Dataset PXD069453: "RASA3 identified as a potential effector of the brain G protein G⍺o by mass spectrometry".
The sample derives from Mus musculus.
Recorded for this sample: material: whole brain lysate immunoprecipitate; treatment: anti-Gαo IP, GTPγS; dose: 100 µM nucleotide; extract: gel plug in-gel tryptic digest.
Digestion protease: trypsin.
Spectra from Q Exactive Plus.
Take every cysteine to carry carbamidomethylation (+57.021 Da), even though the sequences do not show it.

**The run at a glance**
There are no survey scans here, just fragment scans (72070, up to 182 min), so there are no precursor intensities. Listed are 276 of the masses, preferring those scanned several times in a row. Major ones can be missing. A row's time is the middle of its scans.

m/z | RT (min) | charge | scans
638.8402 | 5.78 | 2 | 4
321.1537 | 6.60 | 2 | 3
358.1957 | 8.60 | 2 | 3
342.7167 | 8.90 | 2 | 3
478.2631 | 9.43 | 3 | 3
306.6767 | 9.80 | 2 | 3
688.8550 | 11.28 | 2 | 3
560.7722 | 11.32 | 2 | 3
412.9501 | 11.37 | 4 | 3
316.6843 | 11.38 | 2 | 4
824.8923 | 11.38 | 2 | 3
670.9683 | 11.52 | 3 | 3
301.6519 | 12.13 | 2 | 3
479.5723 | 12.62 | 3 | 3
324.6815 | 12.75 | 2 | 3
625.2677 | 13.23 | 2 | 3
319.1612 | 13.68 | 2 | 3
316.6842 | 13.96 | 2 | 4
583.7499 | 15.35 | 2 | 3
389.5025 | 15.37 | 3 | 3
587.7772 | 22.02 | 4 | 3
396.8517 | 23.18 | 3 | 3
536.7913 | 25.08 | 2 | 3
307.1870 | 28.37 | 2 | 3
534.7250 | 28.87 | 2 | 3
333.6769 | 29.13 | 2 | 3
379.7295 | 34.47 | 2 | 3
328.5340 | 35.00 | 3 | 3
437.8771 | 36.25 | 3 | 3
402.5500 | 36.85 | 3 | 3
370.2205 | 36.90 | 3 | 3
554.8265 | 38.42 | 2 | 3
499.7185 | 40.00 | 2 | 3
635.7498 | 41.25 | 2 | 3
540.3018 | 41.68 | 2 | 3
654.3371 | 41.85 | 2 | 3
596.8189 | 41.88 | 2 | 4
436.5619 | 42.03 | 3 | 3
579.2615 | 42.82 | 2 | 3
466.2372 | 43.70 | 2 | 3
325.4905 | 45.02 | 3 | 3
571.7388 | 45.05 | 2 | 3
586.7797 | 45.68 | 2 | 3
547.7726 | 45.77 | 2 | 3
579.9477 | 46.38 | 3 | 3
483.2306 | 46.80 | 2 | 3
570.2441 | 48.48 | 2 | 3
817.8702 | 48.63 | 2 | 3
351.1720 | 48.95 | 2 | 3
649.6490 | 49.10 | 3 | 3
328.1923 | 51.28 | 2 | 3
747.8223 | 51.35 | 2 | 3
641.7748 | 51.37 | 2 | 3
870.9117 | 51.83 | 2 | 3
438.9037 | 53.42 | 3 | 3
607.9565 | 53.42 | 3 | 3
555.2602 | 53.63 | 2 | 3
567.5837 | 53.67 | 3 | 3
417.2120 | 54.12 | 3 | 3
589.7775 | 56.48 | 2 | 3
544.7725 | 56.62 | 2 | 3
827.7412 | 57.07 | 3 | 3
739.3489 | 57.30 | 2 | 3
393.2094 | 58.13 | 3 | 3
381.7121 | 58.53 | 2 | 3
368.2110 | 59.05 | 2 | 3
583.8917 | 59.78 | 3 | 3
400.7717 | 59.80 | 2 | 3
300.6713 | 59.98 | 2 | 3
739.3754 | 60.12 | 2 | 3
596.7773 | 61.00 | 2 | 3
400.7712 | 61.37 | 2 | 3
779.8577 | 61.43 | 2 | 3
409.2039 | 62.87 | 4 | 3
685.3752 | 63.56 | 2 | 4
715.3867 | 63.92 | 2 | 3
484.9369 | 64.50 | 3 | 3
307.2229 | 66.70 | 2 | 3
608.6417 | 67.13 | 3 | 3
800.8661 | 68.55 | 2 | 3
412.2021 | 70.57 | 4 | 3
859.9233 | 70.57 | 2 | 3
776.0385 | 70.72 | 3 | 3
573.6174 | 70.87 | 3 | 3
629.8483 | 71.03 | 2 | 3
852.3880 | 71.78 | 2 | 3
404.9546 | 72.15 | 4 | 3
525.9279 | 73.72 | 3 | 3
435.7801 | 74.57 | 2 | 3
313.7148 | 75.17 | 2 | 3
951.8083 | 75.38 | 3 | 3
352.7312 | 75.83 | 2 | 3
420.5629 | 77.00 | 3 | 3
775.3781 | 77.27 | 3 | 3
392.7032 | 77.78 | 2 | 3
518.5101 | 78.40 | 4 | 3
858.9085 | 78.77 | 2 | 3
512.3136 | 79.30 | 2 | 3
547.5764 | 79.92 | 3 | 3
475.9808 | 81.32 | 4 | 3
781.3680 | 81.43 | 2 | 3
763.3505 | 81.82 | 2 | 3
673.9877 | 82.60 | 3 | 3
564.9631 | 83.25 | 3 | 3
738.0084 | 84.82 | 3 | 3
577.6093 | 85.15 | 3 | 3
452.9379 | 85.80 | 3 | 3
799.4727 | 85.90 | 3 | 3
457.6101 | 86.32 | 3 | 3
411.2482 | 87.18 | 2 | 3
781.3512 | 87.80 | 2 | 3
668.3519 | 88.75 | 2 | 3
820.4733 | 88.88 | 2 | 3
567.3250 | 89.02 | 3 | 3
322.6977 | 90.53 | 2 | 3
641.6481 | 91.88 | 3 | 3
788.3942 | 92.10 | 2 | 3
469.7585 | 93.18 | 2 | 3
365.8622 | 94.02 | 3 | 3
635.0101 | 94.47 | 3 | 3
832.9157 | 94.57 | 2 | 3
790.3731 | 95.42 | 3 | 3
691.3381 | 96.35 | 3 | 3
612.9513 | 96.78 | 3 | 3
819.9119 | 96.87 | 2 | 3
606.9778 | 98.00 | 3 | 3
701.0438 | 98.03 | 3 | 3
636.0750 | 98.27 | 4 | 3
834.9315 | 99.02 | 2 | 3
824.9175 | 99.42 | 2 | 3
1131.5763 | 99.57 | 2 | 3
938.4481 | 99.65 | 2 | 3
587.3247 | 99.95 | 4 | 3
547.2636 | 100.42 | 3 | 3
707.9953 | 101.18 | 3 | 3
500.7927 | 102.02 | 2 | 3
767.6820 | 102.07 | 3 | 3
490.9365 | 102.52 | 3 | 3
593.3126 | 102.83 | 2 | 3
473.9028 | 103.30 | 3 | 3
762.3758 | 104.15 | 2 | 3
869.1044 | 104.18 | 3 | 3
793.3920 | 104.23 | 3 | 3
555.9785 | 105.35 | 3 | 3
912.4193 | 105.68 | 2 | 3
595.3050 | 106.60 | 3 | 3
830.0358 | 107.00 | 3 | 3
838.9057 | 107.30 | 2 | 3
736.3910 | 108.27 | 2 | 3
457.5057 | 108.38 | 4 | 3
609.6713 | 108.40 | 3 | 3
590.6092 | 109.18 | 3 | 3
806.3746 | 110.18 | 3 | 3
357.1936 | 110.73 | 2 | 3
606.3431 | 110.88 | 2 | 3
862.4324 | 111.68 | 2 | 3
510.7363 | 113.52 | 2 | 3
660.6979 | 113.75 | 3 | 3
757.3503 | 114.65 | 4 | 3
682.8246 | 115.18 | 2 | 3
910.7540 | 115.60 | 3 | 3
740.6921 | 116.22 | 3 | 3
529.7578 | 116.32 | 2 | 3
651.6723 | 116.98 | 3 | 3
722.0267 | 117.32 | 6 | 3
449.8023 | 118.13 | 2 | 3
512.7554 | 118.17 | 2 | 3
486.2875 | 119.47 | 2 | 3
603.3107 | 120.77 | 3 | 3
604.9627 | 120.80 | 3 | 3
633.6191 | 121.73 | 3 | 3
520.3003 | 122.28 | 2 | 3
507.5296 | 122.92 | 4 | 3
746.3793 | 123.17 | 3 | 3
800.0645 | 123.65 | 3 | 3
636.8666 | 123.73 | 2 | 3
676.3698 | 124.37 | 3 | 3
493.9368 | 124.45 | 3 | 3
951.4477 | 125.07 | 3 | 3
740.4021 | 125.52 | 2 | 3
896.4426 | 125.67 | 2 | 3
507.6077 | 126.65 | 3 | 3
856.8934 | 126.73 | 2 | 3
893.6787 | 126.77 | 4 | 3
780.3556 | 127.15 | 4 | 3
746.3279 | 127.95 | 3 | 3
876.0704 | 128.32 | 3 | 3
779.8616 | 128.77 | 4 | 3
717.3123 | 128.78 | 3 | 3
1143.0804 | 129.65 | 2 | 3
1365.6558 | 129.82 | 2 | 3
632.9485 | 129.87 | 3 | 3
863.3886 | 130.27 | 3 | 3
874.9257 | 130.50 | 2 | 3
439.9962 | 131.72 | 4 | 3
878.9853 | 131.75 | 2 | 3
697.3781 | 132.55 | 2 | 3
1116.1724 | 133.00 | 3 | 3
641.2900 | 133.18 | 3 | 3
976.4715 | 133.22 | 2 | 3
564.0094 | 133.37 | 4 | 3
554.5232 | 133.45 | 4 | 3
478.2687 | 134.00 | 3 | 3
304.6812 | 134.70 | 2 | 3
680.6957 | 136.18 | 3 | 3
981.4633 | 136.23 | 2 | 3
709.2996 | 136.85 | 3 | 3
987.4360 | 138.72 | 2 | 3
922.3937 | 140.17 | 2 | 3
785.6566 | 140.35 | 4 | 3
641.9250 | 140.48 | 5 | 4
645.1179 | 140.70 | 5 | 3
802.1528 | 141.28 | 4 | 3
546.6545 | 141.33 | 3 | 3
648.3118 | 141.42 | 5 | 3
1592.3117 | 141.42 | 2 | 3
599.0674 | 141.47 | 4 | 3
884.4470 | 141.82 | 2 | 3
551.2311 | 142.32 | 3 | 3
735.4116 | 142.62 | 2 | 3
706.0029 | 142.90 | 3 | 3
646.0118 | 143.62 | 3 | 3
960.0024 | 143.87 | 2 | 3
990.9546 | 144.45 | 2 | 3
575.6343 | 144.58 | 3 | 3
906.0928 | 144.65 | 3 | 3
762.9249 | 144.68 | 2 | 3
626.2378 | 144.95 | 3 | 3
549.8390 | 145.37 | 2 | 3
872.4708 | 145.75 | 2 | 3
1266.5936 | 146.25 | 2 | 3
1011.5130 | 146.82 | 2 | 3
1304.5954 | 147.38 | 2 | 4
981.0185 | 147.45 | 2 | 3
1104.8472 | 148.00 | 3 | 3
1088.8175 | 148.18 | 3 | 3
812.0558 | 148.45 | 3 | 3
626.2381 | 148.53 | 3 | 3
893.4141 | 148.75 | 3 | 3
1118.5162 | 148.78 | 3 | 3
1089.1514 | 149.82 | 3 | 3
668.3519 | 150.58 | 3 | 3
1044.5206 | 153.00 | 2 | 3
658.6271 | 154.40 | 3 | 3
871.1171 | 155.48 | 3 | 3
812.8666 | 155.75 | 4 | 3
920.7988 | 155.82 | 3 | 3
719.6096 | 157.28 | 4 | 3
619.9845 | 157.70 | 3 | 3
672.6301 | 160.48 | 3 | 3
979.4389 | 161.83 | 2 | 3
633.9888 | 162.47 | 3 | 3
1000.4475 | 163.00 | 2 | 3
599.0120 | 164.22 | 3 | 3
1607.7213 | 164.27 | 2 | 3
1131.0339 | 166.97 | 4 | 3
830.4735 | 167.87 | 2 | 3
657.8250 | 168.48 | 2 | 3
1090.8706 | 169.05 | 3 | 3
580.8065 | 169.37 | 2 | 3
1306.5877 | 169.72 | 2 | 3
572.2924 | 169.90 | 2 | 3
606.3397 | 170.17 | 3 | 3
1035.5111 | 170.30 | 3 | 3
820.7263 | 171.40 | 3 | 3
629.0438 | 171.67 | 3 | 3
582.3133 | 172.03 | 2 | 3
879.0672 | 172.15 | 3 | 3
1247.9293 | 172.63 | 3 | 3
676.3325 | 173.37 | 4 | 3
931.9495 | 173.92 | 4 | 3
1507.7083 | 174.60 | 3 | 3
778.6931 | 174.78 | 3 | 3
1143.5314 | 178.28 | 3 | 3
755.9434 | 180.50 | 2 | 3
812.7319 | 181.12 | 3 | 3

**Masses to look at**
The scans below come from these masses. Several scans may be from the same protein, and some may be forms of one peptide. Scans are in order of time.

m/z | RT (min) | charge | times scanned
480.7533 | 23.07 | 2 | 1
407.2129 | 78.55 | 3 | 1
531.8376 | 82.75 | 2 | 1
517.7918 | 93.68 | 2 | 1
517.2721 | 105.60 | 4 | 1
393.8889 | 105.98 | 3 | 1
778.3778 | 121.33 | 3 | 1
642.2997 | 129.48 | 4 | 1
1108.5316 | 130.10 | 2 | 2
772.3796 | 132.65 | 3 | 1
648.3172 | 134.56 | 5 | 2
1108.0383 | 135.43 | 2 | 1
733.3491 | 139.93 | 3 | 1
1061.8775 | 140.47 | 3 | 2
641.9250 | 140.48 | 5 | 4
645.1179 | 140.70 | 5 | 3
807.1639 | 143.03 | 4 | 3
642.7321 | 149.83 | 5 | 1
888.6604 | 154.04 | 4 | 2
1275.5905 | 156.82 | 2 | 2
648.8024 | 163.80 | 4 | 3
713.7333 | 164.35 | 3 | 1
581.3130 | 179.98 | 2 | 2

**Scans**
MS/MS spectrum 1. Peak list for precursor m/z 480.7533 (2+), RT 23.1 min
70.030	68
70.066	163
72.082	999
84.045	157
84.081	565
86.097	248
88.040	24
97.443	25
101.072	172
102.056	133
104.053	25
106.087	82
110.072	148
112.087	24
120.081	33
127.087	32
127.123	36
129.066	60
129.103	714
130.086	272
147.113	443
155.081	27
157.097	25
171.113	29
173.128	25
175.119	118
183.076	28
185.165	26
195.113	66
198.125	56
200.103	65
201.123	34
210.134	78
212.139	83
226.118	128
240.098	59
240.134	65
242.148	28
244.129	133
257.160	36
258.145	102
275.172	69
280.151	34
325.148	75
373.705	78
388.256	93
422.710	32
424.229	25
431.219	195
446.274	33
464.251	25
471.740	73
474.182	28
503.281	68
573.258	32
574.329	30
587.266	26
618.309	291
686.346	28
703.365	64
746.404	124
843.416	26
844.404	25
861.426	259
Fragment matches:
147.11,y1 +K
275.17,y2 +Q
388.26,y3 +I
244.13,b2 +DK
474.18,b4 +DD
573.26,b5 +V
686.35,b6 +I
129.10,y1-H2O
130.09,y1-NH3
257.16,y2-H2O
258.15,y2-NH3
226.12,b2-H2O
88.04,a1
471.74,prec-H2O^2
72.08,imm(V)
84.05,imm(Q-NH3)
84.08,imm(K-NH3)
86.10,imm(L/I)
101.07,imm(Q)
Best hit: DKDDVIQK
Conf.: very high
Close rivals: none

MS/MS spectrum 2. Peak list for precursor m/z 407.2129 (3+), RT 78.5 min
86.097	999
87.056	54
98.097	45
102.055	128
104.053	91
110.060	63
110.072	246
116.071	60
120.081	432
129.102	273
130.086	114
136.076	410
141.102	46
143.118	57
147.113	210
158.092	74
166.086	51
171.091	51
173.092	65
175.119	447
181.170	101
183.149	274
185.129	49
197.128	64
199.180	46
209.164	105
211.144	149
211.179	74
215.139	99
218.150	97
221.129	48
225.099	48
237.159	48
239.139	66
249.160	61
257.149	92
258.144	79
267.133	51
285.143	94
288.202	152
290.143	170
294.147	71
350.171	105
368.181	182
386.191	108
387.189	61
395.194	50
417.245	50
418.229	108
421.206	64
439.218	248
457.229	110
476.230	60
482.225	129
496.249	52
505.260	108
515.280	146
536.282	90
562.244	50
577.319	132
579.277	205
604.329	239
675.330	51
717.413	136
Fragment matches:
147.11,y1 +K
294.15,y2 +M(+15.99)
395.19,y3 +T
482.23,y4 +S
579.28,y5 +P
290.14,y5^2
285.14,b2 +(+42.01)-EI
386.19,b3 +T
457.23,b4 +A
129.10,y1-H2O
130.09,y1-NH3
418.23,y4-CH4SO
515.28,y5-CH4SO
258.14,y5-CH4SO^2
267.13,b2-H2O
368.18,b3-H2O
439.22,b4-H2O
257.15,a2
86.10,imm(L/I)
102.06,imm(E)
104.05,imm(M)
Best hit: (+42.01)-EITALAPSTM(+15.99)K
Conf.: high
Close rivals: none

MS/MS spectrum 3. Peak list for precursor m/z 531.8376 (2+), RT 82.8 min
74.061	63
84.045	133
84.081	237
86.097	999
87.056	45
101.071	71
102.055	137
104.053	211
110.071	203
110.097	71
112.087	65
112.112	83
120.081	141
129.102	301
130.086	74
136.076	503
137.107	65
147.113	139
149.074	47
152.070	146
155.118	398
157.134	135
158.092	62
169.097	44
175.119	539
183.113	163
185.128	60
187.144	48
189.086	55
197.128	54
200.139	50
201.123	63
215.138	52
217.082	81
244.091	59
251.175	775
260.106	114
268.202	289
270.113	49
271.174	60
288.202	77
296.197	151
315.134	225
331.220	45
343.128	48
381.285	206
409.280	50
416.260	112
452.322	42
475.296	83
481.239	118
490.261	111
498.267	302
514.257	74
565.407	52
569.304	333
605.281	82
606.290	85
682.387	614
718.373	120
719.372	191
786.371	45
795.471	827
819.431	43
Fragment matches:
175.12,y1 +R
498.27,y4 +PPE
569.30,y5 +A
682.39,y6 +I
795.47,y7 +I
268.20,b2 +(+26.02)-IK
381.29,b3 +I
565.41,b5 +IA
158.09,y1-NH3
481.24,y4-NH3
251.18,b2-NH3
112.11,a1
157.13,int. IA-CO
169.10,int. AP
185.13,int. IA
84.05,imm(E-H2O)
84.08,imm(K-NH3)
86.10,imm(L/I)
102.06,imm(E)
112.09,imm(R-NH3)
Best hit: (+26.02)-IKIIAPPER
Conf.: moderate
Close rivals: none

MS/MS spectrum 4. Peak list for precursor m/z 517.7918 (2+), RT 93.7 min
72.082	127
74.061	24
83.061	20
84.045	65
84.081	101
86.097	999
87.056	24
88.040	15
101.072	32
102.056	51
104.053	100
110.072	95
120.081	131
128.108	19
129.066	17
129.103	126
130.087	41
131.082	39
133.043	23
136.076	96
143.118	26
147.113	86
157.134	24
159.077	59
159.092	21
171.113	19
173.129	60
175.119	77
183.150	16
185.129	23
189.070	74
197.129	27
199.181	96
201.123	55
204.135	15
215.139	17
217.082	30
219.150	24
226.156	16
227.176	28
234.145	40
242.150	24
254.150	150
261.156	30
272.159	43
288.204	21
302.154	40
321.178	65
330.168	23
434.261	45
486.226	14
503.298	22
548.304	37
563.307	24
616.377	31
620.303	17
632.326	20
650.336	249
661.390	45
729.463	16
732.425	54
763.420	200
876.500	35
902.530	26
Fragment matches:
147.11,y1 +K
234.15,y2 +S
321.18,y3 +S
434.26,y4 +L
563.31,y5 +E
650.34,y6 +S
763.42,y7 +I
876.50,y8 +I
159.08,b2 +AS
272.16,b3 +I
129.10,y1-H2O
130.09,y1-NH3
632.33,y6-H2O
254.15,b3-H2O
131.08,a2
173.13,int. SI-CO
199.18,int. II-CO
201.12,int. SI
217.08,int. SE
227.18,int. II
330.17,int. ISE
84.05,imm(E-H2O)
84.08,imm(K-NH3)
86.10,imm(L/I)
102.06,imm(E)
Best hit: ASIISELSSK
Conf.: very high
Close rivals: none

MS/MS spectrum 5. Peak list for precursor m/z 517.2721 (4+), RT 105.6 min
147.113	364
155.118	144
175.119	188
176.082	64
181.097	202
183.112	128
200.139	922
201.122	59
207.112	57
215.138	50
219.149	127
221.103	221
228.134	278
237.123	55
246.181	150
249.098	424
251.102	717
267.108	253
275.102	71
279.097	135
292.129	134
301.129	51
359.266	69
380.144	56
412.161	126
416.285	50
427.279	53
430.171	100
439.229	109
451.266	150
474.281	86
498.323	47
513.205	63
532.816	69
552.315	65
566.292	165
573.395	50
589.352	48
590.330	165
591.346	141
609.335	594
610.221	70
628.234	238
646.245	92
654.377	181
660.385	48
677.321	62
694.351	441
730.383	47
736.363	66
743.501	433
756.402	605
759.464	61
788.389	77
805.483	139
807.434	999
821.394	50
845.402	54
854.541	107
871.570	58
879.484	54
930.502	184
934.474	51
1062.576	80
Fragment matches:
147.11,y1 +K
246.18,y2 +V
359.27,y3 +L
416.29,y4 +G
532.82,y9^2
590.33,y10^2 +D
654.38,y11^2 +K
474.28,y12^3 +L
267.11,b2 +EH
430.17,b3 +Y
646.25,b5 +TD
249.10,b2-H2O
412.16,b3-H2O
513.21,b4-H2O
628.23,b5-H2O
845.40,b14-H2O^2
380.14,int. YTD
Best hit: EHYTDLKDRPFFTGLVK
Conf.: very high
Close rivals: none

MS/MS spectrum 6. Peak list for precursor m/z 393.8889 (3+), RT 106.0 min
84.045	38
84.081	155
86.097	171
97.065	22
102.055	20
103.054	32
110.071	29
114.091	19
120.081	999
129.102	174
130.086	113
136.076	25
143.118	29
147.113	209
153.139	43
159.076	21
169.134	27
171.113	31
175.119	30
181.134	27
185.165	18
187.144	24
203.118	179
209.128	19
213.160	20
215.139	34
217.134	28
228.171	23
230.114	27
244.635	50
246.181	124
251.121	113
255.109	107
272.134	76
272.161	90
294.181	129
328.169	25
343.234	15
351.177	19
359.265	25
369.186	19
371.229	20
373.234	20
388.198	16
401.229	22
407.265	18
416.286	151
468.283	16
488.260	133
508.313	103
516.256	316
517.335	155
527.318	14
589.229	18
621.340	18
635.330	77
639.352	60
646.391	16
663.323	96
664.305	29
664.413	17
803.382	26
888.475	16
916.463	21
Relative to scan 5, the neutral mass is about 886.41 Da lighter. Shared peaks include that scan's y1, y2, y3 and y4.
Fragment matches:
147.11,y1 +K
246.18,y2 +V
359.27,y3 +L
416.29,y4 +G
517.34,y5 +T
272.13,b2 +DR
369.19,b3 +P
516.26,b4 +F
663.32,b5 +F
129.10,y1-H2O
130.09,y1-NH3
228.17,y2-H2O
646.39,y6-H2O
255.11,b2-NH3
351.18,b3-H2O
803.38,b7-H2O
916.46,b8-H2O
488.26,a4
635.33,a5
143.12,int. GL-CO
159.08,int. TG
171.11,int. GL
185.17,int. LV-CO
213.16,int. LV
272.16,int. TGL
371.23,int. TGLV
401.23,int. RPF
84.08,imm(K-NH3)
86.10,imm(L/I)
120.08,imm(F)
Best hit: DRPFFTGLVK
Conf.: very high
Close rivals: none

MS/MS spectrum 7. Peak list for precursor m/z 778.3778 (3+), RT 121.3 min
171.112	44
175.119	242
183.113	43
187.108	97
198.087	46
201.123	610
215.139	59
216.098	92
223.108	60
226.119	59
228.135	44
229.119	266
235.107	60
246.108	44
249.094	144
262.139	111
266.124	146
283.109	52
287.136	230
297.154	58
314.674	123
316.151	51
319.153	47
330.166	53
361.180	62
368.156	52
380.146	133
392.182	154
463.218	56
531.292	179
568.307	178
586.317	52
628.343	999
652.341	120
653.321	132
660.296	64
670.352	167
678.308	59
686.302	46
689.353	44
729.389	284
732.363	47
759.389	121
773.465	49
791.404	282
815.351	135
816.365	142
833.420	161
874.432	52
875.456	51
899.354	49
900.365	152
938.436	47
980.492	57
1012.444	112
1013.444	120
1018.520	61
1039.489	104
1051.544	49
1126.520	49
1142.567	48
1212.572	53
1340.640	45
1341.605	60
Fragment matches:
175.12,y1 +R
361.18,y3 +AD
531.29,y5 +GI
628.34,y6 +P
314.67,y6^2
791.40,y7 +Y
938.44,y8 +M(+15.99)
1039.49,y9 +T
1341.61,y13
226.12,b2-H2O
198.09,int. GGT-H2O
216.10,int. GGT
392.18,int. DLY
463.22,int. DLYA
Best hit: KDLYAN(+0.98)TALSGGTTM(+15.99)YPGIADR via the M+1 peak
Conf.: moderate
Close rivals: KDLYANTALSGGTTM(+15.99)YPGIADR via the M+2 peak [very low]
Deamidation and a 13C precursor both add about 1 Da.

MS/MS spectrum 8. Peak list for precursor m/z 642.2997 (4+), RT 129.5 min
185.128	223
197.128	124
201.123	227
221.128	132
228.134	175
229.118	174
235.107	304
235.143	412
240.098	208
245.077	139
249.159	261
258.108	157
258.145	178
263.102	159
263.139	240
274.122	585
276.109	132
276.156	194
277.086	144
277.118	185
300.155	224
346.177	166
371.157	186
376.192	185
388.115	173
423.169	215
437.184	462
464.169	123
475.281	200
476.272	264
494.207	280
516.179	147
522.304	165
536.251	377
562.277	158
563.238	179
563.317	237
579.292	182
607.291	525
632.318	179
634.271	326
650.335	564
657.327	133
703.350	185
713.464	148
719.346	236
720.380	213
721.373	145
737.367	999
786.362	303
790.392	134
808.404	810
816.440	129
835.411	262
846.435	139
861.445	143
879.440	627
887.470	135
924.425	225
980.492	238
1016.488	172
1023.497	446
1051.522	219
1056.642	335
Fragment matches:
276.16,y2 +EK
476.27,y4 +SL
650.34,y6 +SS
737.37,y7 +S
808.40,y8 +A
879.44,y9 +A
980.49,y10 +T
1051.52,y11 +A
274.12,b2 +LC
437.18,b3 +Y
536.25,b4 +V
607.29,b5 +A
720.38,b6 +L
835.41,b7 +D
258.15,y2-H2O
632.32,y6-H2O
790.39,y8-H2O
579.29,a5
185.13,int. AL
201.12,int. SL
229.12,int. LD
235.11,int. DF-CO
235.14,int. YV-CO
240.10,int. EQ-H2O
258.11,int. EQ
263.10,int. DF
263.14,int. YV
277.09,int. EM(+15.99)
277.12,int. FE
300.16,int. ALD
423.17,int. CYV
494.21,int. CYVA
Best hit: LCYVALDFEQEM(+15.99)ATAASSSSLEK
Conf.: very high
Close rivals: none

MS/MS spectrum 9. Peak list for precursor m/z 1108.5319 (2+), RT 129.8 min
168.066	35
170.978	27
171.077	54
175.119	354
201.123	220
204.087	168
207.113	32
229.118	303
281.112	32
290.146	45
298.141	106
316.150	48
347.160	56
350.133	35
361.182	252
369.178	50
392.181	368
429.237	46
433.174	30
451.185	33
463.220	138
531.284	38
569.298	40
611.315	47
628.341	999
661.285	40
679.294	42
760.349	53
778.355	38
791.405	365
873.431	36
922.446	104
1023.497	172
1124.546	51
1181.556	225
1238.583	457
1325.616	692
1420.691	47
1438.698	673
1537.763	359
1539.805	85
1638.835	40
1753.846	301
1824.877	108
Fragment matches:
175.12,y1 +R
290.15,y2 +D
361.18,y3 +A
531.28,y5 +GI
628.34,y6 +P
791.41,y7 +Y
922.45,y8 +M
1023.50,y9 +T
1124.55,y10 +T
1181.56,y11 +G
1238.58,y12 +G
1325.62,y13 +S
1438.70,y14 +L
1537.76,y15 +V
1753.85,y17 +N(+0.98)T
1824.88,y18 +A
229.12,b2 +DL
392.18,b3 +Y
463.22,b4 +A
679.29,b6 +N(+0.98)T
778.36,b7 +V
611.32,y6-NH3
1420.69,y14-H2O
661.29,b6-H2O
760.35,b7-H2O
873.43,b8-H2O
201.12,a2
298.14,int. N(+0.98)TV-H2O
316.15,int. N(+0.98)TV
350.13,int. YAN(+0.98)
429.24,int. N(+0.98)TVL
451.19,int. YAN(+0.98)T
Best hit: DLYAN(+0.98)TVLSGGTTMYPGIADR
Conf.: low
Close rivals: DLYAN(+0.98)TVLSGGTTMYPGLADR [low]
These differ only by I and L, which have the same mass.

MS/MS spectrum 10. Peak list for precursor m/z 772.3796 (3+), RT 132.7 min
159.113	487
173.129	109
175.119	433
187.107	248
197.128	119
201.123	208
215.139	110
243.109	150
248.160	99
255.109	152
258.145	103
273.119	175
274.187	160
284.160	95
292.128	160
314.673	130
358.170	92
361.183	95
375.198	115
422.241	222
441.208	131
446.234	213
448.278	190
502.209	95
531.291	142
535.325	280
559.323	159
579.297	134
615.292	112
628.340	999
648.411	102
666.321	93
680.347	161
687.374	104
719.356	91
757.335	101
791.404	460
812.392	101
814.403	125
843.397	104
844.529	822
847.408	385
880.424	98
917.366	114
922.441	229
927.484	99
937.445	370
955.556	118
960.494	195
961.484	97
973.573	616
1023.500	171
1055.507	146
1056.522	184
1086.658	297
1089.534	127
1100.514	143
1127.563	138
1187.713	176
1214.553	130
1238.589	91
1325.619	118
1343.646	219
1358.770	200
Fragment matches:
175.12,y1 +R
361.18,y3 +AD
531.29,y5 +GI
628.34,y6 +P
314.67,y6^2
791.40,y7 +Y
922.44,y8 +M
1023.50,y9 +T
1238.59,y12 +GGT
1325.62,y13 +S
273.12,y2-NH3
258.15,int. LSG
358.17,int. ANTA
Best hit: KDLYANTALSGGTTMYPGIADR
Conf.: high
Close rivals: none

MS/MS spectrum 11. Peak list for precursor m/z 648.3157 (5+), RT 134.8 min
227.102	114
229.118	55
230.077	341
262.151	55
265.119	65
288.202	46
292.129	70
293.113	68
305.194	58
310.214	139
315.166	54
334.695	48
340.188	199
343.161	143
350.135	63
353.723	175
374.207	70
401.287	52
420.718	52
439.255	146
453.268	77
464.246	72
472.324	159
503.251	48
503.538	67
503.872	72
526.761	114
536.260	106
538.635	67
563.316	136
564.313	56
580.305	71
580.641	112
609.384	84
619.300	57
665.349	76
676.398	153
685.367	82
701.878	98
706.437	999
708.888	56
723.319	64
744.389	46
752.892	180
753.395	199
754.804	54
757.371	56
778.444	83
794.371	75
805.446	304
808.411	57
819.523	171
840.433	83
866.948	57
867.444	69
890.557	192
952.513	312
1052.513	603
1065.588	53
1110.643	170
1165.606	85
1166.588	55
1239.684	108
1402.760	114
Fragment matches:
288.20,y2 +LR
401.29,y3 +I
472.32,y4 +A
609.38,y5 +H
305.19,y5^2
706.44,y6 +P
353.72,y6^2
819.52,y7 +L
890.56,y8 +A
1110.64,y10 +GY
1239.68,y11 +E
1402.76,y12 +Y
701.88,y12^2
754.80,b15-H2O^2
230.08,int. GDG
292.13,int. GYA
310.21,int. VPI
350.14,int. YEG
374.21,int. PIY
503.25,int. PIYE
Best hit: TTGIVM(+15.99)DSGDGVTHTVPIYEGYALPHAILR with a calcium ion in place of two protons (+37.947 Da); the site is not settled
Conf.: very low
Close rivals: none

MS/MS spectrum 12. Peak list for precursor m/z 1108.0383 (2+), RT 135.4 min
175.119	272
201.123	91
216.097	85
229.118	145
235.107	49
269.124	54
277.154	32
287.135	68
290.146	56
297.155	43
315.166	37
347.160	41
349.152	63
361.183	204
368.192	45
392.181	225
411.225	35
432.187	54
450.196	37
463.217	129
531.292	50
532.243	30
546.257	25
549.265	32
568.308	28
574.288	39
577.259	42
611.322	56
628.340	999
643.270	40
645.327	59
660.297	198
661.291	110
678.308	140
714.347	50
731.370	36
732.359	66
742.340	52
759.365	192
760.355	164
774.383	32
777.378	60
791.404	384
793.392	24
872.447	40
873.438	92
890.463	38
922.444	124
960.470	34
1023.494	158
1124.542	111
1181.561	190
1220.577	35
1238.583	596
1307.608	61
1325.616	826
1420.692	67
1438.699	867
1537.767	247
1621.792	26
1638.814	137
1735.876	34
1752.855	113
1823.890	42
Fragment matches:
175.12,y1 +R
290.15,y2 +D
361.18,y3 +A
531.29,y5 +GI
628.34,y6 +P
791.40,y7 +Y
922.44,y8 +M
1023.49,y9 +T
1124.54,y10 +T
1181.56,y11 +G
1238.58,y12 +G
1325.62,y13 +S
1438.70,y14 +L
1537.77,y15 +V
1638.81,y16 +T
1752.86,y17 +N
1823.89,y18 +A
229.12,b2 +DL
392.18,b3 +Y
463.22,b4 +A
577.26,b5 +N
678.31,b6 +T
777.38,b7 +V
890.46,b8 +L
774.38,y7-NH3
1220.58,y12-H2O
1307.61,y13-H2O
1420.69,y14-H2O
1621.79,y16-NH3
660.30,b6-H2O
759.37,b7-H2O
760.36,b7-NH3
872.45,b8-H2O
873.44,b8-NH3
960.47,b9-NH3
201.12,a2
549.27,a5
216.10,int. NT
235.11,int. YA
269.12,int. ANT-H2O
277.15,int. LY
287.14,int. ANT
297.16,int. NTV-H2O
315.17,int. NTV
349.15,int. YAN
450.20,int. YANT
Best hit: DLYANTVLSGGTTMYPGIADR
Conf.: low
Close rivals: DLYANTVLSGGTTMYPGLADR [low]
These differ only by I and L, which have the same mass.

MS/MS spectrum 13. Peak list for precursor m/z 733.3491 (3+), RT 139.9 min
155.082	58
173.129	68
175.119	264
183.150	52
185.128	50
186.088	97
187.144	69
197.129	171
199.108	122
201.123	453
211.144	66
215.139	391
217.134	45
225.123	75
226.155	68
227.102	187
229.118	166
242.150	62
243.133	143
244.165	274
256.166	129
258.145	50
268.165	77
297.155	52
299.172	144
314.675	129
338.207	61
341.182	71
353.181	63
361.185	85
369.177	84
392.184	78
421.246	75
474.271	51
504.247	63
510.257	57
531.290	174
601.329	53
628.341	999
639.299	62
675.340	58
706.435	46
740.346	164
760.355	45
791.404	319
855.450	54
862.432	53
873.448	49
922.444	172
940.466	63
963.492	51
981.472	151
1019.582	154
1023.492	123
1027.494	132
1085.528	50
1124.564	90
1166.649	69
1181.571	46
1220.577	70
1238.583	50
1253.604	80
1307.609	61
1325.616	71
Fragment matches:
175.12,y1 +R
361.19,y3 +AD
474.27,y4 +I
531.29,y5 +G
628.34,y6 +P
314.68,y6^2
791.40,y7 +Y
922.44,y8 +M
1023.49,y9 +T
1181.57,y11 +GT
1238.58,y12 +G
1325.62,y13 +S
229.12,b2 +DL
392.18,b3 +Y
760.36,b7
873.45,b8 +L
1220.58,y12-H2O
1307.61,y13-H2O
201.12,a2
155.08,int. PG
185.13,int. IA
242.15,int. GIA
258.15,int. LSG
268.17,int. PGI
369.18,int. AN(-17.03)TV
Best hit: DLYAN(-17.03)TVLSGGTTMYPGIADR
Conf.: very low
Close rivals: DLYAN(-17.03)TVLSGGTTMYPGLADR [very low]
These differ only by I and L, which have the same mass.

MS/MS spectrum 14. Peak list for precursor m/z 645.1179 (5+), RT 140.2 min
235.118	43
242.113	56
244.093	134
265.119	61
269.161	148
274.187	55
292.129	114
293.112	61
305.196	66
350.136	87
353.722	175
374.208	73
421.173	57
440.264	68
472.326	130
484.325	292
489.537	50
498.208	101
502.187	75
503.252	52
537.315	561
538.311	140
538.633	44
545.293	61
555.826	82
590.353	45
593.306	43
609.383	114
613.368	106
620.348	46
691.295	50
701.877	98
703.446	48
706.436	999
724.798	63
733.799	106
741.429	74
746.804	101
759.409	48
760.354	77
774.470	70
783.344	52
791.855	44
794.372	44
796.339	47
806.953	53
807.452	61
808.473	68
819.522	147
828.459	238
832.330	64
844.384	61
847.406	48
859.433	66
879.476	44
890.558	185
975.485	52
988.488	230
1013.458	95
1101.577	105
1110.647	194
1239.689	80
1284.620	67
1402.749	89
Fragment matches:
472.33,y4
609.38,y5 +H
305.20,y5^2
706.44,y6 +P
353.72,y6^2
819.52,y7 +L
890.56,y8 +A
1110.65,y10 +GY
555.83,y10^2
1239.69,y11 +E
620.35,y11^2
1402.75,y12 +Y
701.88,y12^2
806.95,y14^2 +PI
242.11,b3-H2O
844.38,b9-H2O
746.80,b15-H2O^2
796.34,b16-H2O^2
292.13,int. GYA
350.14,int. YEG
374.21,int. PIY
421.17,int. EGYA
503.25,int. PIYE
807.45,y14^2 iso1
Best hit: TTGIVMDSGDGVTHTVPIYEGYALPHAILR and a calcium ion in place of two protons (+37.947 Da), position not fixed by the fragments
Conf.: low
Close rivals: none

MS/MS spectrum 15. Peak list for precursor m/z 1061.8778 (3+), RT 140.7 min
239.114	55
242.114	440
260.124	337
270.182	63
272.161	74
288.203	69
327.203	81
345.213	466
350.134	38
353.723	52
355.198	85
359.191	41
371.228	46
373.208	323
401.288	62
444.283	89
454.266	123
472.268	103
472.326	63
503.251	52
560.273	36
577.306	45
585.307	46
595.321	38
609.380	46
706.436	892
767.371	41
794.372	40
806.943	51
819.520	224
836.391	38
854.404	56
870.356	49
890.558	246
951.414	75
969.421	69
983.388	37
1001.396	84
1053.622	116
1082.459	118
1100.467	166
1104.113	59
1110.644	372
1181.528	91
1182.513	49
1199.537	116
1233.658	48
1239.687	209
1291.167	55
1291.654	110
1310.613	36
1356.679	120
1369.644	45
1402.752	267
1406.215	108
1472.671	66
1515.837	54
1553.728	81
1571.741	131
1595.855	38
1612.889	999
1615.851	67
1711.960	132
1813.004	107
Fragment matches:
288.20,y2 +LR
401.29,y3 +I
472.33,y4 +A
609.38,y5 +H
706.44,y6 +P
353.72,y6^2
819.52,y7 +L
890.56,y8 +A
1053.62,y9 +Y
1110.64,y10 +G
1239.69,y11 +E
1402.75,y12 +Y
1515.84,y13 +I
1612.89,y14 +P
806.94,y14^2
1711.96,y15 +V
1813.00,y16 +T
1104.11,y20^2
1291.17,y24^2
1406.22,y26^2 +VM
260.12,b3 +TTG
373.21,b4 +I
1472.67,b15
1571.74,b16 +V
1595.86,y14-NH3
242.11,b3-H2O
355.20,b4-H2O
454.27,b5-H2O
585.31,b6-H2O
1553.73,b16-H2O
345.21,a4
239.11,int. TH
270.18,int. GIV
272.16,int. TGI
350.13,int. YEG
371.23,int. TGIV
503.25,int. PIYE
560.27,int. PIYEG
Best hit: TTGIVMDSGDGVTHTVPIYEGYALPHAILR
Conf.: very high
Close rivals: none

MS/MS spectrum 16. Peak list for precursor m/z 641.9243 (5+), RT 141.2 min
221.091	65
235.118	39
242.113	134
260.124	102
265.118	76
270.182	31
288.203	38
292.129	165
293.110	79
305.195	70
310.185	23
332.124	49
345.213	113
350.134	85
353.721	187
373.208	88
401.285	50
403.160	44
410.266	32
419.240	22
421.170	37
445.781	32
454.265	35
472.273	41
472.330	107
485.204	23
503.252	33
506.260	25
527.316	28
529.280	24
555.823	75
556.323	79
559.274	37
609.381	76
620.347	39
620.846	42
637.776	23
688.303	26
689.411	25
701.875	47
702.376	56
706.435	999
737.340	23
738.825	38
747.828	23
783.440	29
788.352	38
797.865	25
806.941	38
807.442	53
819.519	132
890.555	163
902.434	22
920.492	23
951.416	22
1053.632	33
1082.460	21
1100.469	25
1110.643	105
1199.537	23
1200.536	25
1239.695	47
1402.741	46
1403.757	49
Compared with scan 15, the neutral mass is about 21.97 Da heavier. Recurring here: that scan's y6^2, y7, y8, y9, y10, y11, y12 and y14^2.
Fragment matches:
288.20,y2 +LR
401.29,y3 +I
472.33,y4 +A
609.38,y5 +H
305.20,y5^2
706.44,y6 +P
353.72,y6^2
819.52,y7 +L
410.27,y7^2
890.56,y8 +A
445.78,y8^2
1053.63,y9 +Y
527.32,y9^2
1110.64,y10 +G
555.82,y10^2
1239.70,y11 +E
620.35,y11^2
1402.74,y12 +Y
701.88,y12^2
806.94,y14^2 +PI
260.12,b3 +TTG
373.21,b4 +I
472.27,b5 +V
747.83,b15^2
902.43,b18^2 +VPI
689.41,y6-NH3
345.21,y6-NH3^2
242.11,b3-H2O
454.27,b5-H2O
688.30,b14-H2O^2
738.83,b15-H2O^2
788.35,b16-H2O^2
221.09,int. GY
235.12,int. PH
270.18,int. GIV
292.13,int. GYA
332.12,int. YEG-H2O
350.13,int. YEG
419.24,int. ALPH
421.17,int. EGYA
503.25,int. PIYE
556.32,y10^2 iso1
620.85,y11^2 iso1
702.38,y12^2 iso1
807.44,y14^2 iso1
1403.76,y12 iso1
Best hit: TTGIVMDSGDGVTHTVPIYEGYALPHAILR + a sodium ion in place of a proton (+21.982 Da) (site open)
Conf.: high
Close rivals: none

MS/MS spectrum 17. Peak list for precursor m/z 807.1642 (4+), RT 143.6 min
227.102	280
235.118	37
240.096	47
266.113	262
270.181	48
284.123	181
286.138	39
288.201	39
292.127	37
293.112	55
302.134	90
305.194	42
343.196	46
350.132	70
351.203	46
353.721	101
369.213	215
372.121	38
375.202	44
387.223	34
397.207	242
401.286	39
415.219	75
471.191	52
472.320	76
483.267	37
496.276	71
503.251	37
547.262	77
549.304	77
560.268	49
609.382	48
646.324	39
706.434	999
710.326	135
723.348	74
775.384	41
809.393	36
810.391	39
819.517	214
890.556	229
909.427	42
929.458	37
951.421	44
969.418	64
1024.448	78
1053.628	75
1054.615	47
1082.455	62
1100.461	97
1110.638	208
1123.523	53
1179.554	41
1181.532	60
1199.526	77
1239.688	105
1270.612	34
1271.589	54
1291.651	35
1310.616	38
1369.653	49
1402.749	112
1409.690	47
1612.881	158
Fragment matches:
288.20,y2 +LR
401.29,y3 +I
472.32,y4 +A
609.38,y5 +H
305.19,y5^2
706.43,y6 +P
353.72,y6^2
819.52,y7 +L
890.56,y8 +A
1053.63,y9 +Y
1110.64,y10 +G
1239.69,y11 +E
1402.75,y12 +Y
1612.88,y14 +PI
302.13,b3 +(+42.01)-TTG
415.22,b4 +I
227.10,b2-H2O
284.12,b3-H2O
397.21,b4-H2O
496.28,b5-H2O
387.22,a4
235.12,int. PH
270.18,int. GIV
292.13,int. GYA
293.11,int. YE
350.13,int. YEG
503.25,int. PIYE
560.27,int. PIYEG
Best hit: (+42.01)-TTGIVMDSGDGVTHTVPIYEGYALPHAILR
Conf.: very low
Close rivals: none

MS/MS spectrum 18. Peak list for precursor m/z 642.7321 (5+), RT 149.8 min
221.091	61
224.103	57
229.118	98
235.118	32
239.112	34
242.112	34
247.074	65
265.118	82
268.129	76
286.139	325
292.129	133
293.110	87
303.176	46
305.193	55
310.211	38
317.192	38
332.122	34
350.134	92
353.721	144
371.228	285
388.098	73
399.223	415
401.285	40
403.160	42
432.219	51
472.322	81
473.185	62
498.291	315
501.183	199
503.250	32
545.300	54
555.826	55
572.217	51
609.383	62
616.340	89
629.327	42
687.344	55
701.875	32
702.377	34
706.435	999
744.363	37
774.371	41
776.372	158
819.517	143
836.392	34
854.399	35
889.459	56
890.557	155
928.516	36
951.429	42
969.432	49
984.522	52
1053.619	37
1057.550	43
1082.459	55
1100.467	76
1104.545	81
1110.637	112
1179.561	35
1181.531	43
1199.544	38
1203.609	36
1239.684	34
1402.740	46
Compared with scan 15, the neutral mass is about 26.01 Da heavier. Shared peaks include scan 15's y6, y6^2, y7, y8, y9, y10, y11 and y12. Shifted by that mass: that scan's b3 to 286.14, b4 to 399.22.
Fragment matches:
401.29,y3 +ILR
472.32,y4 +A
609.38,y5 +H
305.19,y5^2
706.44,y6 +P
353.72,y6^2
819.52,y7 +L
890.56,y8 +A
1053.62,y9 +Y
1110.64,y10 +G
555.83,y10^2
1239.68,y11 +E
1402.74,y12 +Y
701.88,y12^2
229.12,b2 +(+26.02)-TT
286.14,b3 +G
399.22,b4 +I
498.29,b5 +V
629.33,b6 +M
744.36,b7 +D
268.13,b3-H2O
371.23,a4
221.09,int. GY
235.12,int. PH
239.11,int. TH
247.07,int. MD
265.12,int. YE-CO
292.13,int. GYA
293.11,int. YE
310.21,int. VPI
332.12,int. YEG-H2O
350.13,int. YEG
503.25,int. PIYE
702.38,y12^2 iso1
Best hit: (+26.02)-TTGIVMDSGDGVTHTVPIYEGYALPHAILR
Conf.: high
Close rivals: none

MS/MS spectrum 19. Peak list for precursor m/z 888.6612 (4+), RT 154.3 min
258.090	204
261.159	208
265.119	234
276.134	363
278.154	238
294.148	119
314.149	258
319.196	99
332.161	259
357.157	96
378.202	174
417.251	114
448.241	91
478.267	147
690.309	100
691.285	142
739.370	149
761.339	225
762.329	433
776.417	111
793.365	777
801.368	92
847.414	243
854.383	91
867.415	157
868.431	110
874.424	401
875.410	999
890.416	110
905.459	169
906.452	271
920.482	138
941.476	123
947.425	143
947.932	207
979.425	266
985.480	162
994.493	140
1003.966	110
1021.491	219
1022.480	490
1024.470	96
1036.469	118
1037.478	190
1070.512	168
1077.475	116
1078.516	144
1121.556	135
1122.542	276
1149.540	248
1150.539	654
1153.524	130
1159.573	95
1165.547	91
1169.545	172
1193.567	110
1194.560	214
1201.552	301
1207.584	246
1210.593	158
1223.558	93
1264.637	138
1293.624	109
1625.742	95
Fragment matches:
278.15,y2 +MK
478.27,y4 +SI
739.37,y6 +FN
941.48,y8 +TT
1070.51,y9 +E
1207.58,y10 +H
979.43,y17^2
1201.55,y21^2
801.37,y21^3
690.31,b5
761.34,b6 +A
874.42,b7 +L
1021.49,b8 +F
1150.54,b9 +Q(+0.98)
947.43,y17-CH4SO^2
1169.55,y21-CH4SO^2
1122.54,a9
314.15,int. PSF-H2O
332.16,int. PSF
947.93,y17-CH4SO^2 iso1
Best hit: FRCPEALFQ(+0.98)PSFLGM(+15.99)ESCGIHETTFNSIMK
Conf.: very low
Close rivals: FRCPEALFQPSFLGM(+15.99)ESCGIHETTFNSIMK via the M+1 peak [very low]

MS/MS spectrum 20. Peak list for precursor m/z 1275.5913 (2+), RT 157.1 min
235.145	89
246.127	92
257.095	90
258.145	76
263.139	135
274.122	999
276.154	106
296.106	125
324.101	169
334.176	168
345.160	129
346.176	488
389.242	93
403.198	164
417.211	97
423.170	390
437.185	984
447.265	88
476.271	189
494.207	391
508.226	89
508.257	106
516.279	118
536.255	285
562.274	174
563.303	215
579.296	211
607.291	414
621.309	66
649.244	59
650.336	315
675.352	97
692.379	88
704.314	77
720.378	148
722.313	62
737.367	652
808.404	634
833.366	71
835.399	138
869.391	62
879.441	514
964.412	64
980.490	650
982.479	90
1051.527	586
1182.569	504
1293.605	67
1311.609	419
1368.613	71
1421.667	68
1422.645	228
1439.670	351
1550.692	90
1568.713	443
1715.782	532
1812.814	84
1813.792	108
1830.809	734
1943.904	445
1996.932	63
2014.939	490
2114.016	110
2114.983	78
Relative to scan 8, the neutral mass is about 16.00 Da lighter. Recurring here: scan 8's y2, y4, y6, y7, y8, y9, y10 and y11.
Fragment matches:
276.15,y2 +EK
389.24,y3 +L
476.27,y4 +S
563.30,y5 +S
650.34,y6 +S
737.37,y7 +S
808.40,y8 +A
879.44,y9 +A
980.49,y10 +T
1051.53,y11 +A
1182.57,y12 +M
1311.61,y13 +E
1439.67,y14 +Q
1568.71,y15 +E
1715.78,y16 +F
1830.81,y17 +D
1943.90,y18 +L
2014.94,y19 +A
2114.02,y20 +V
274.12,b2 +LC
437.19,b3 +Y
536.26,b4 +V
607.29,b5 +A
720.38,b6 +L
835.40,b7 +D
982.48,b8 +F
1368.61,b11 +EQE
258.15,y2-H2O
1293.61,y13-H2O
1421.67,y14-H2O
1422.65,y14-NH3
1550.69,y15-H2O
1996.93,y19-H2O
246.13,a2
508.26,a4
579.30,a5
692.38,a6
235.15,int. YV-CO
263.14,int. YV
296.11,int. CY-CO
324.10,int. CY
334.18,int. YVA
423.17,int. CYV
494.21,int. CYVA
Best hit: LCYVALDFEQEMATAASSSSLEK
Conf.: very high
Close rivals: none

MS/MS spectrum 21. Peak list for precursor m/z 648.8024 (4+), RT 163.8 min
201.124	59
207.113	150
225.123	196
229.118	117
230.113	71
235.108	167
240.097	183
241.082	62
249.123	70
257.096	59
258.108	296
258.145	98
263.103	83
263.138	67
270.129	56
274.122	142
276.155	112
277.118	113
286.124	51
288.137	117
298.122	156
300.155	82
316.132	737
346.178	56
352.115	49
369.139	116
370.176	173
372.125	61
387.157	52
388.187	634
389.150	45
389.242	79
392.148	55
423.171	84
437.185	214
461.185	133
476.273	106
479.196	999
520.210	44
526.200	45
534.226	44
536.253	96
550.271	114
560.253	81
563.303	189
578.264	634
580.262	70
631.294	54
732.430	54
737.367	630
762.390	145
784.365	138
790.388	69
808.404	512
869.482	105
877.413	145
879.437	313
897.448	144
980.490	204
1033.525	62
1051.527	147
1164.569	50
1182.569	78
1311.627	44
Against scan 20, the neutral mass is about 42.01 Da heavier. The peaks in common include that scan's y4, y5, y7, y8, y9, y10, y11 and y12. Moved by the same mass: that scan's b2 to 316.13, b3 to 479.20, b4 to 578.26, b6 to 762.39, b7 to 877.41.
Fragment matches:
276.16,y2 +EK
389.24,y3 +L
476.27,y4 +S
563.30,y5 +S
737.37,y7 +SS
808.40,y8 +A
879.44,y9 +A
980.49,y10 +T
1051.53,y11 +A
1182.57,y12 +M
316.13,b2 +(+42.01)-LC
479.20,b3 +Y
578.26,b4 +V
762.39,b6 +AL
877.41,b7 +D
258.15,y2-H2O
790.39,y8-H2O
1033.53,y11-H2O
298.12,b2-H2O
461.19,b3-H2O
560.25,b4-H2O
631.29,b5-H2O
288.14,a2
550.27,a4
201.12,int. SL
229.12,int. LD
230.11,int. AAS
235.11,int. DF-CO
240.10,int. EQ-H2O
249.12,int. FE-CO
258.11,int. EQ
263.10,int. DF
263.14,int. YV
277.12,int. FE
300.16,int. ALD
389.15,int. QEM
392.15,int. DFE
423.17,int. CYV
Best hit: (+42.01)-LCYVALDFEQEMATAASSSSLEK
Conf.: high
Close rivals: none

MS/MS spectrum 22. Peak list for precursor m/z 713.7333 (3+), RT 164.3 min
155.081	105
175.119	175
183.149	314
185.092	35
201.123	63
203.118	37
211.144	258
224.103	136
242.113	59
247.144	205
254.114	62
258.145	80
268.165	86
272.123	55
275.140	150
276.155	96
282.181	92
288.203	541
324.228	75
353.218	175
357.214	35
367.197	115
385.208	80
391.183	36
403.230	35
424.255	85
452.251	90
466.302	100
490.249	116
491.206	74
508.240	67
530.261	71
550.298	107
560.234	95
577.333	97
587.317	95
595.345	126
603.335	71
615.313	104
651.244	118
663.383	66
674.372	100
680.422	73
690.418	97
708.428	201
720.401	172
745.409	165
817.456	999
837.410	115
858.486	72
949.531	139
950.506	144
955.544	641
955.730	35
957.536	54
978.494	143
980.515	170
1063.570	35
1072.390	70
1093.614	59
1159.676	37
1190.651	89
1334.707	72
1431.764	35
Fragment matches:
175.12,y1 +R
288.20,y2 +I
403.23,y3 +D
550.30,y4 +F
663.38,y5 +L
720.40,y6 +G
817.46,y7 +P
980.52,y8 +Y
1093.61,y9 +L
1190.65,y10 +P
1334.71,y12 +SG
1431.76,y13 +P
185.09,b2 +PS
272.12,b3 +S
385.21,b4 +L
595.35,b6 +PI
708.43,b7 +L
949.53,b10 +PSG
1159.68,b12 +PL
587.32,y10-NH3^2
254.11,b3-H2O
367.20,b4-H2O
577.33,b6-H2O
690.42,b7-H2O
357.21,a4
155.08,int. GP
183.15,int. LP-CO
201.12,int. SL
211.14,int. LP
224.10,int. PSG-H2O
242.11,int. PSG
268.17,int. GPL
324.23,int. LPI
452.25,int. PSGPL
530.26,int. PGLFD
615.31,int. PSGPLY
Best hit: PSSLPILPSGPLYPGLFDIR
Conf.: very high
Close rivals: none

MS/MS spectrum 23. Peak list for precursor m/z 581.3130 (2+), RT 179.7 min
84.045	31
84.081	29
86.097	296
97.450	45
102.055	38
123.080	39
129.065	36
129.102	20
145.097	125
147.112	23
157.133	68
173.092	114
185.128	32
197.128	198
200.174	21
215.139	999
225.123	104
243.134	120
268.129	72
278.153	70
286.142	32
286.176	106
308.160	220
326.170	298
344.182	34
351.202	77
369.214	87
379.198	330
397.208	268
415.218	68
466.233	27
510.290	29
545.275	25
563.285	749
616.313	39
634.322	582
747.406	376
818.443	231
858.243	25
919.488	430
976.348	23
Fragment matches:
147.11,y1 +K
278.15,y2 +M
379.20,y3 +T
466.23,y4 +S
563.29,y5 +P
634.32,y6 +A
747.41,y7 +L
818.44,y8 +A
919.49,y9 +T
243.13,b2 +EI
344.18,b3 +T
415.22,b4 +A
129.10,y1-H2O
545.28,y5-H2O
616.31,y6-H2O
225.12,b2-H2O
326.17,b3-H2O
397.21,b4-H2O
510.29,b5-H2O
102.06,a1
215.14,a2
145.10,int. TA-CO
157.13,int. AL-CO
173.09,int. TA
185.13,int. AL
268.13,int. PST-H2O
286.14,int. PST
286.18,int. ITA
369.21,int. LAPS
84.05,imm(E-H2O)
84.08,imm(K-NH3)
86.10,imm(L/I)
Best hit: EITALAPSTMK
Conf.: very high
Close rivals: none

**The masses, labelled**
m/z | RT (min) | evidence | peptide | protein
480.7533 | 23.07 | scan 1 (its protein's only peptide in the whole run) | DKDDVIQK | Clip1 (rests on one peptide)
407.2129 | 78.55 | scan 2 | (+42.01)-EITALAPSTM(+15.99)K | Actb (or a close relative)
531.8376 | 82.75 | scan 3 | (+26.02)-IKIIAPPER (uncertain) | Actb (or a close relative), if the peptide is right
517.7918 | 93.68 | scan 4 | ASIISELSSK | Shank1
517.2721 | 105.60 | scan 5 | EHYTDLKDRPFFTGLVK | Nme1nme2
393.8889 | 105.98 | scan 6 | DRPFFTGLVK | Nme1nme2
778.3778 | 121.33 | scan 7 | KDLYAN(+0.98)TALSGGTTM(+15.99)YPGIADR via the M+1 peak (uncertain) | a variant or close relative of Actb
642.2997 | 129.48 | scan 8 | LCYVALDFEQEM(+15.99)ATAASSSSLEK | Actb (or a close relative)
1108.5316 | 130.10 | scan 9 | DLYAN(+0.98)TVLSGGTTMYPGIADR (I or L uncertain) | Actb (or a close relative)
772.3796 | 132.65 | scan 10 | KDLYANTALSGGTTMYPGIADR | a variant or close relative of Actb
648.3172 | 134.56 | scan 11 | TTGIVM(+15.99)DSGDGVTHTVPIYEGYALPHAILR with a calcium ion in place of two protons (+37.947 Da) (unlocalised) (only a guess) | Actb (or a close relative), if the peptide is right
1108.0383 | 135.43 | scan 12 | DLYANTVLSGGTTMYPGIADR (I or L uncertain) | Actb (or a close relative)
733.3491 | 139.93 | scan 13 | DLYAN(-17.03)TVLSGGTTMYPGIADR (only a guess) | Actb (or a close relative), if the peptide is right
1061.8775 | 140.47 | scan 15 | TTGIVMDSGDGVTHTVPIYEGYALPHAILR | Actb (or a close relative)
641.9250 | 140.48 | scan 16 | TTGIVMDSGDGVTHTVPIYEGYALPHAILR with a sodium ion in place of a proton (+21.982 Da); the site is not settled | Actb (or a close relative)
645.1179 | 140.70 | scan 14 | TTGIVMDSGDGVTHTVPIYEGYALPHAILR, carrying a calcium ion in place of two protons (+37.947 Da) at an undetermined site (only a guess) | Actb (or a close relative), if the peptide is right
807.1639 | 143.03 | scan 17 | (+42.01)-TTGIVMDSGDGVTHTVPIYEGYALPHAILR (only a guess) | Actb (or a close relative), if the peptide is right
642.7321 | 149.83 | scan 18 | (+26.02)-TTGIVMDSGDGVTHTVPIYEGYALPHAILR | Actb (or a close relative)
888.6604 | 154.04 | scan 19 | FRCPEALFQ(+0.98)PSFLGM(+15.99)ESCGIHETTFNSIMK (only a guess) | Actb (or a close relative), if the peptide is right
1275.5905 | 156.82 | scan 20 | LCYVALDFEQEMATAASSSSLEK | Actb (or a close relative)
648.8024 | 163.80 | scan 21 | (+42.01)-LCYVALDFEQEMATAASSSSLEK | Actb (or a close relative)
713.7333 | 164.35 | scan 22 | PSSLPILPSGPLYPGLFDIR | Shank1
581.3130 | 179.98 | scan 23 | EITALAPSTMK | Actb (or a close relative)

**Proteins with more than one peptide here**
- Scans 2, 7, 8, 9, 10, 12, 15, 16, 18, 20, 21 and 23: 5 peptides of Actin, cytoplasmic 1 (Actb, P60710) or of its close relatives. Scans 3, 11, 13, 14, 17 and 19 may belong here too.
- Scans 4 and 22: 2 peptides of SH3 and multiple ankyrin repeat domains protein 1 (Shank1, D3YZU1). These scans cover residues 1874-1883 and 2023-2042 of its 2167 residues.
- Scans 5 and 6: 2 peptides of Nucleoside diphosphate kinase (Nme1nme2, E9PZF0). These scans cover residues 50-66 of its 267 residues.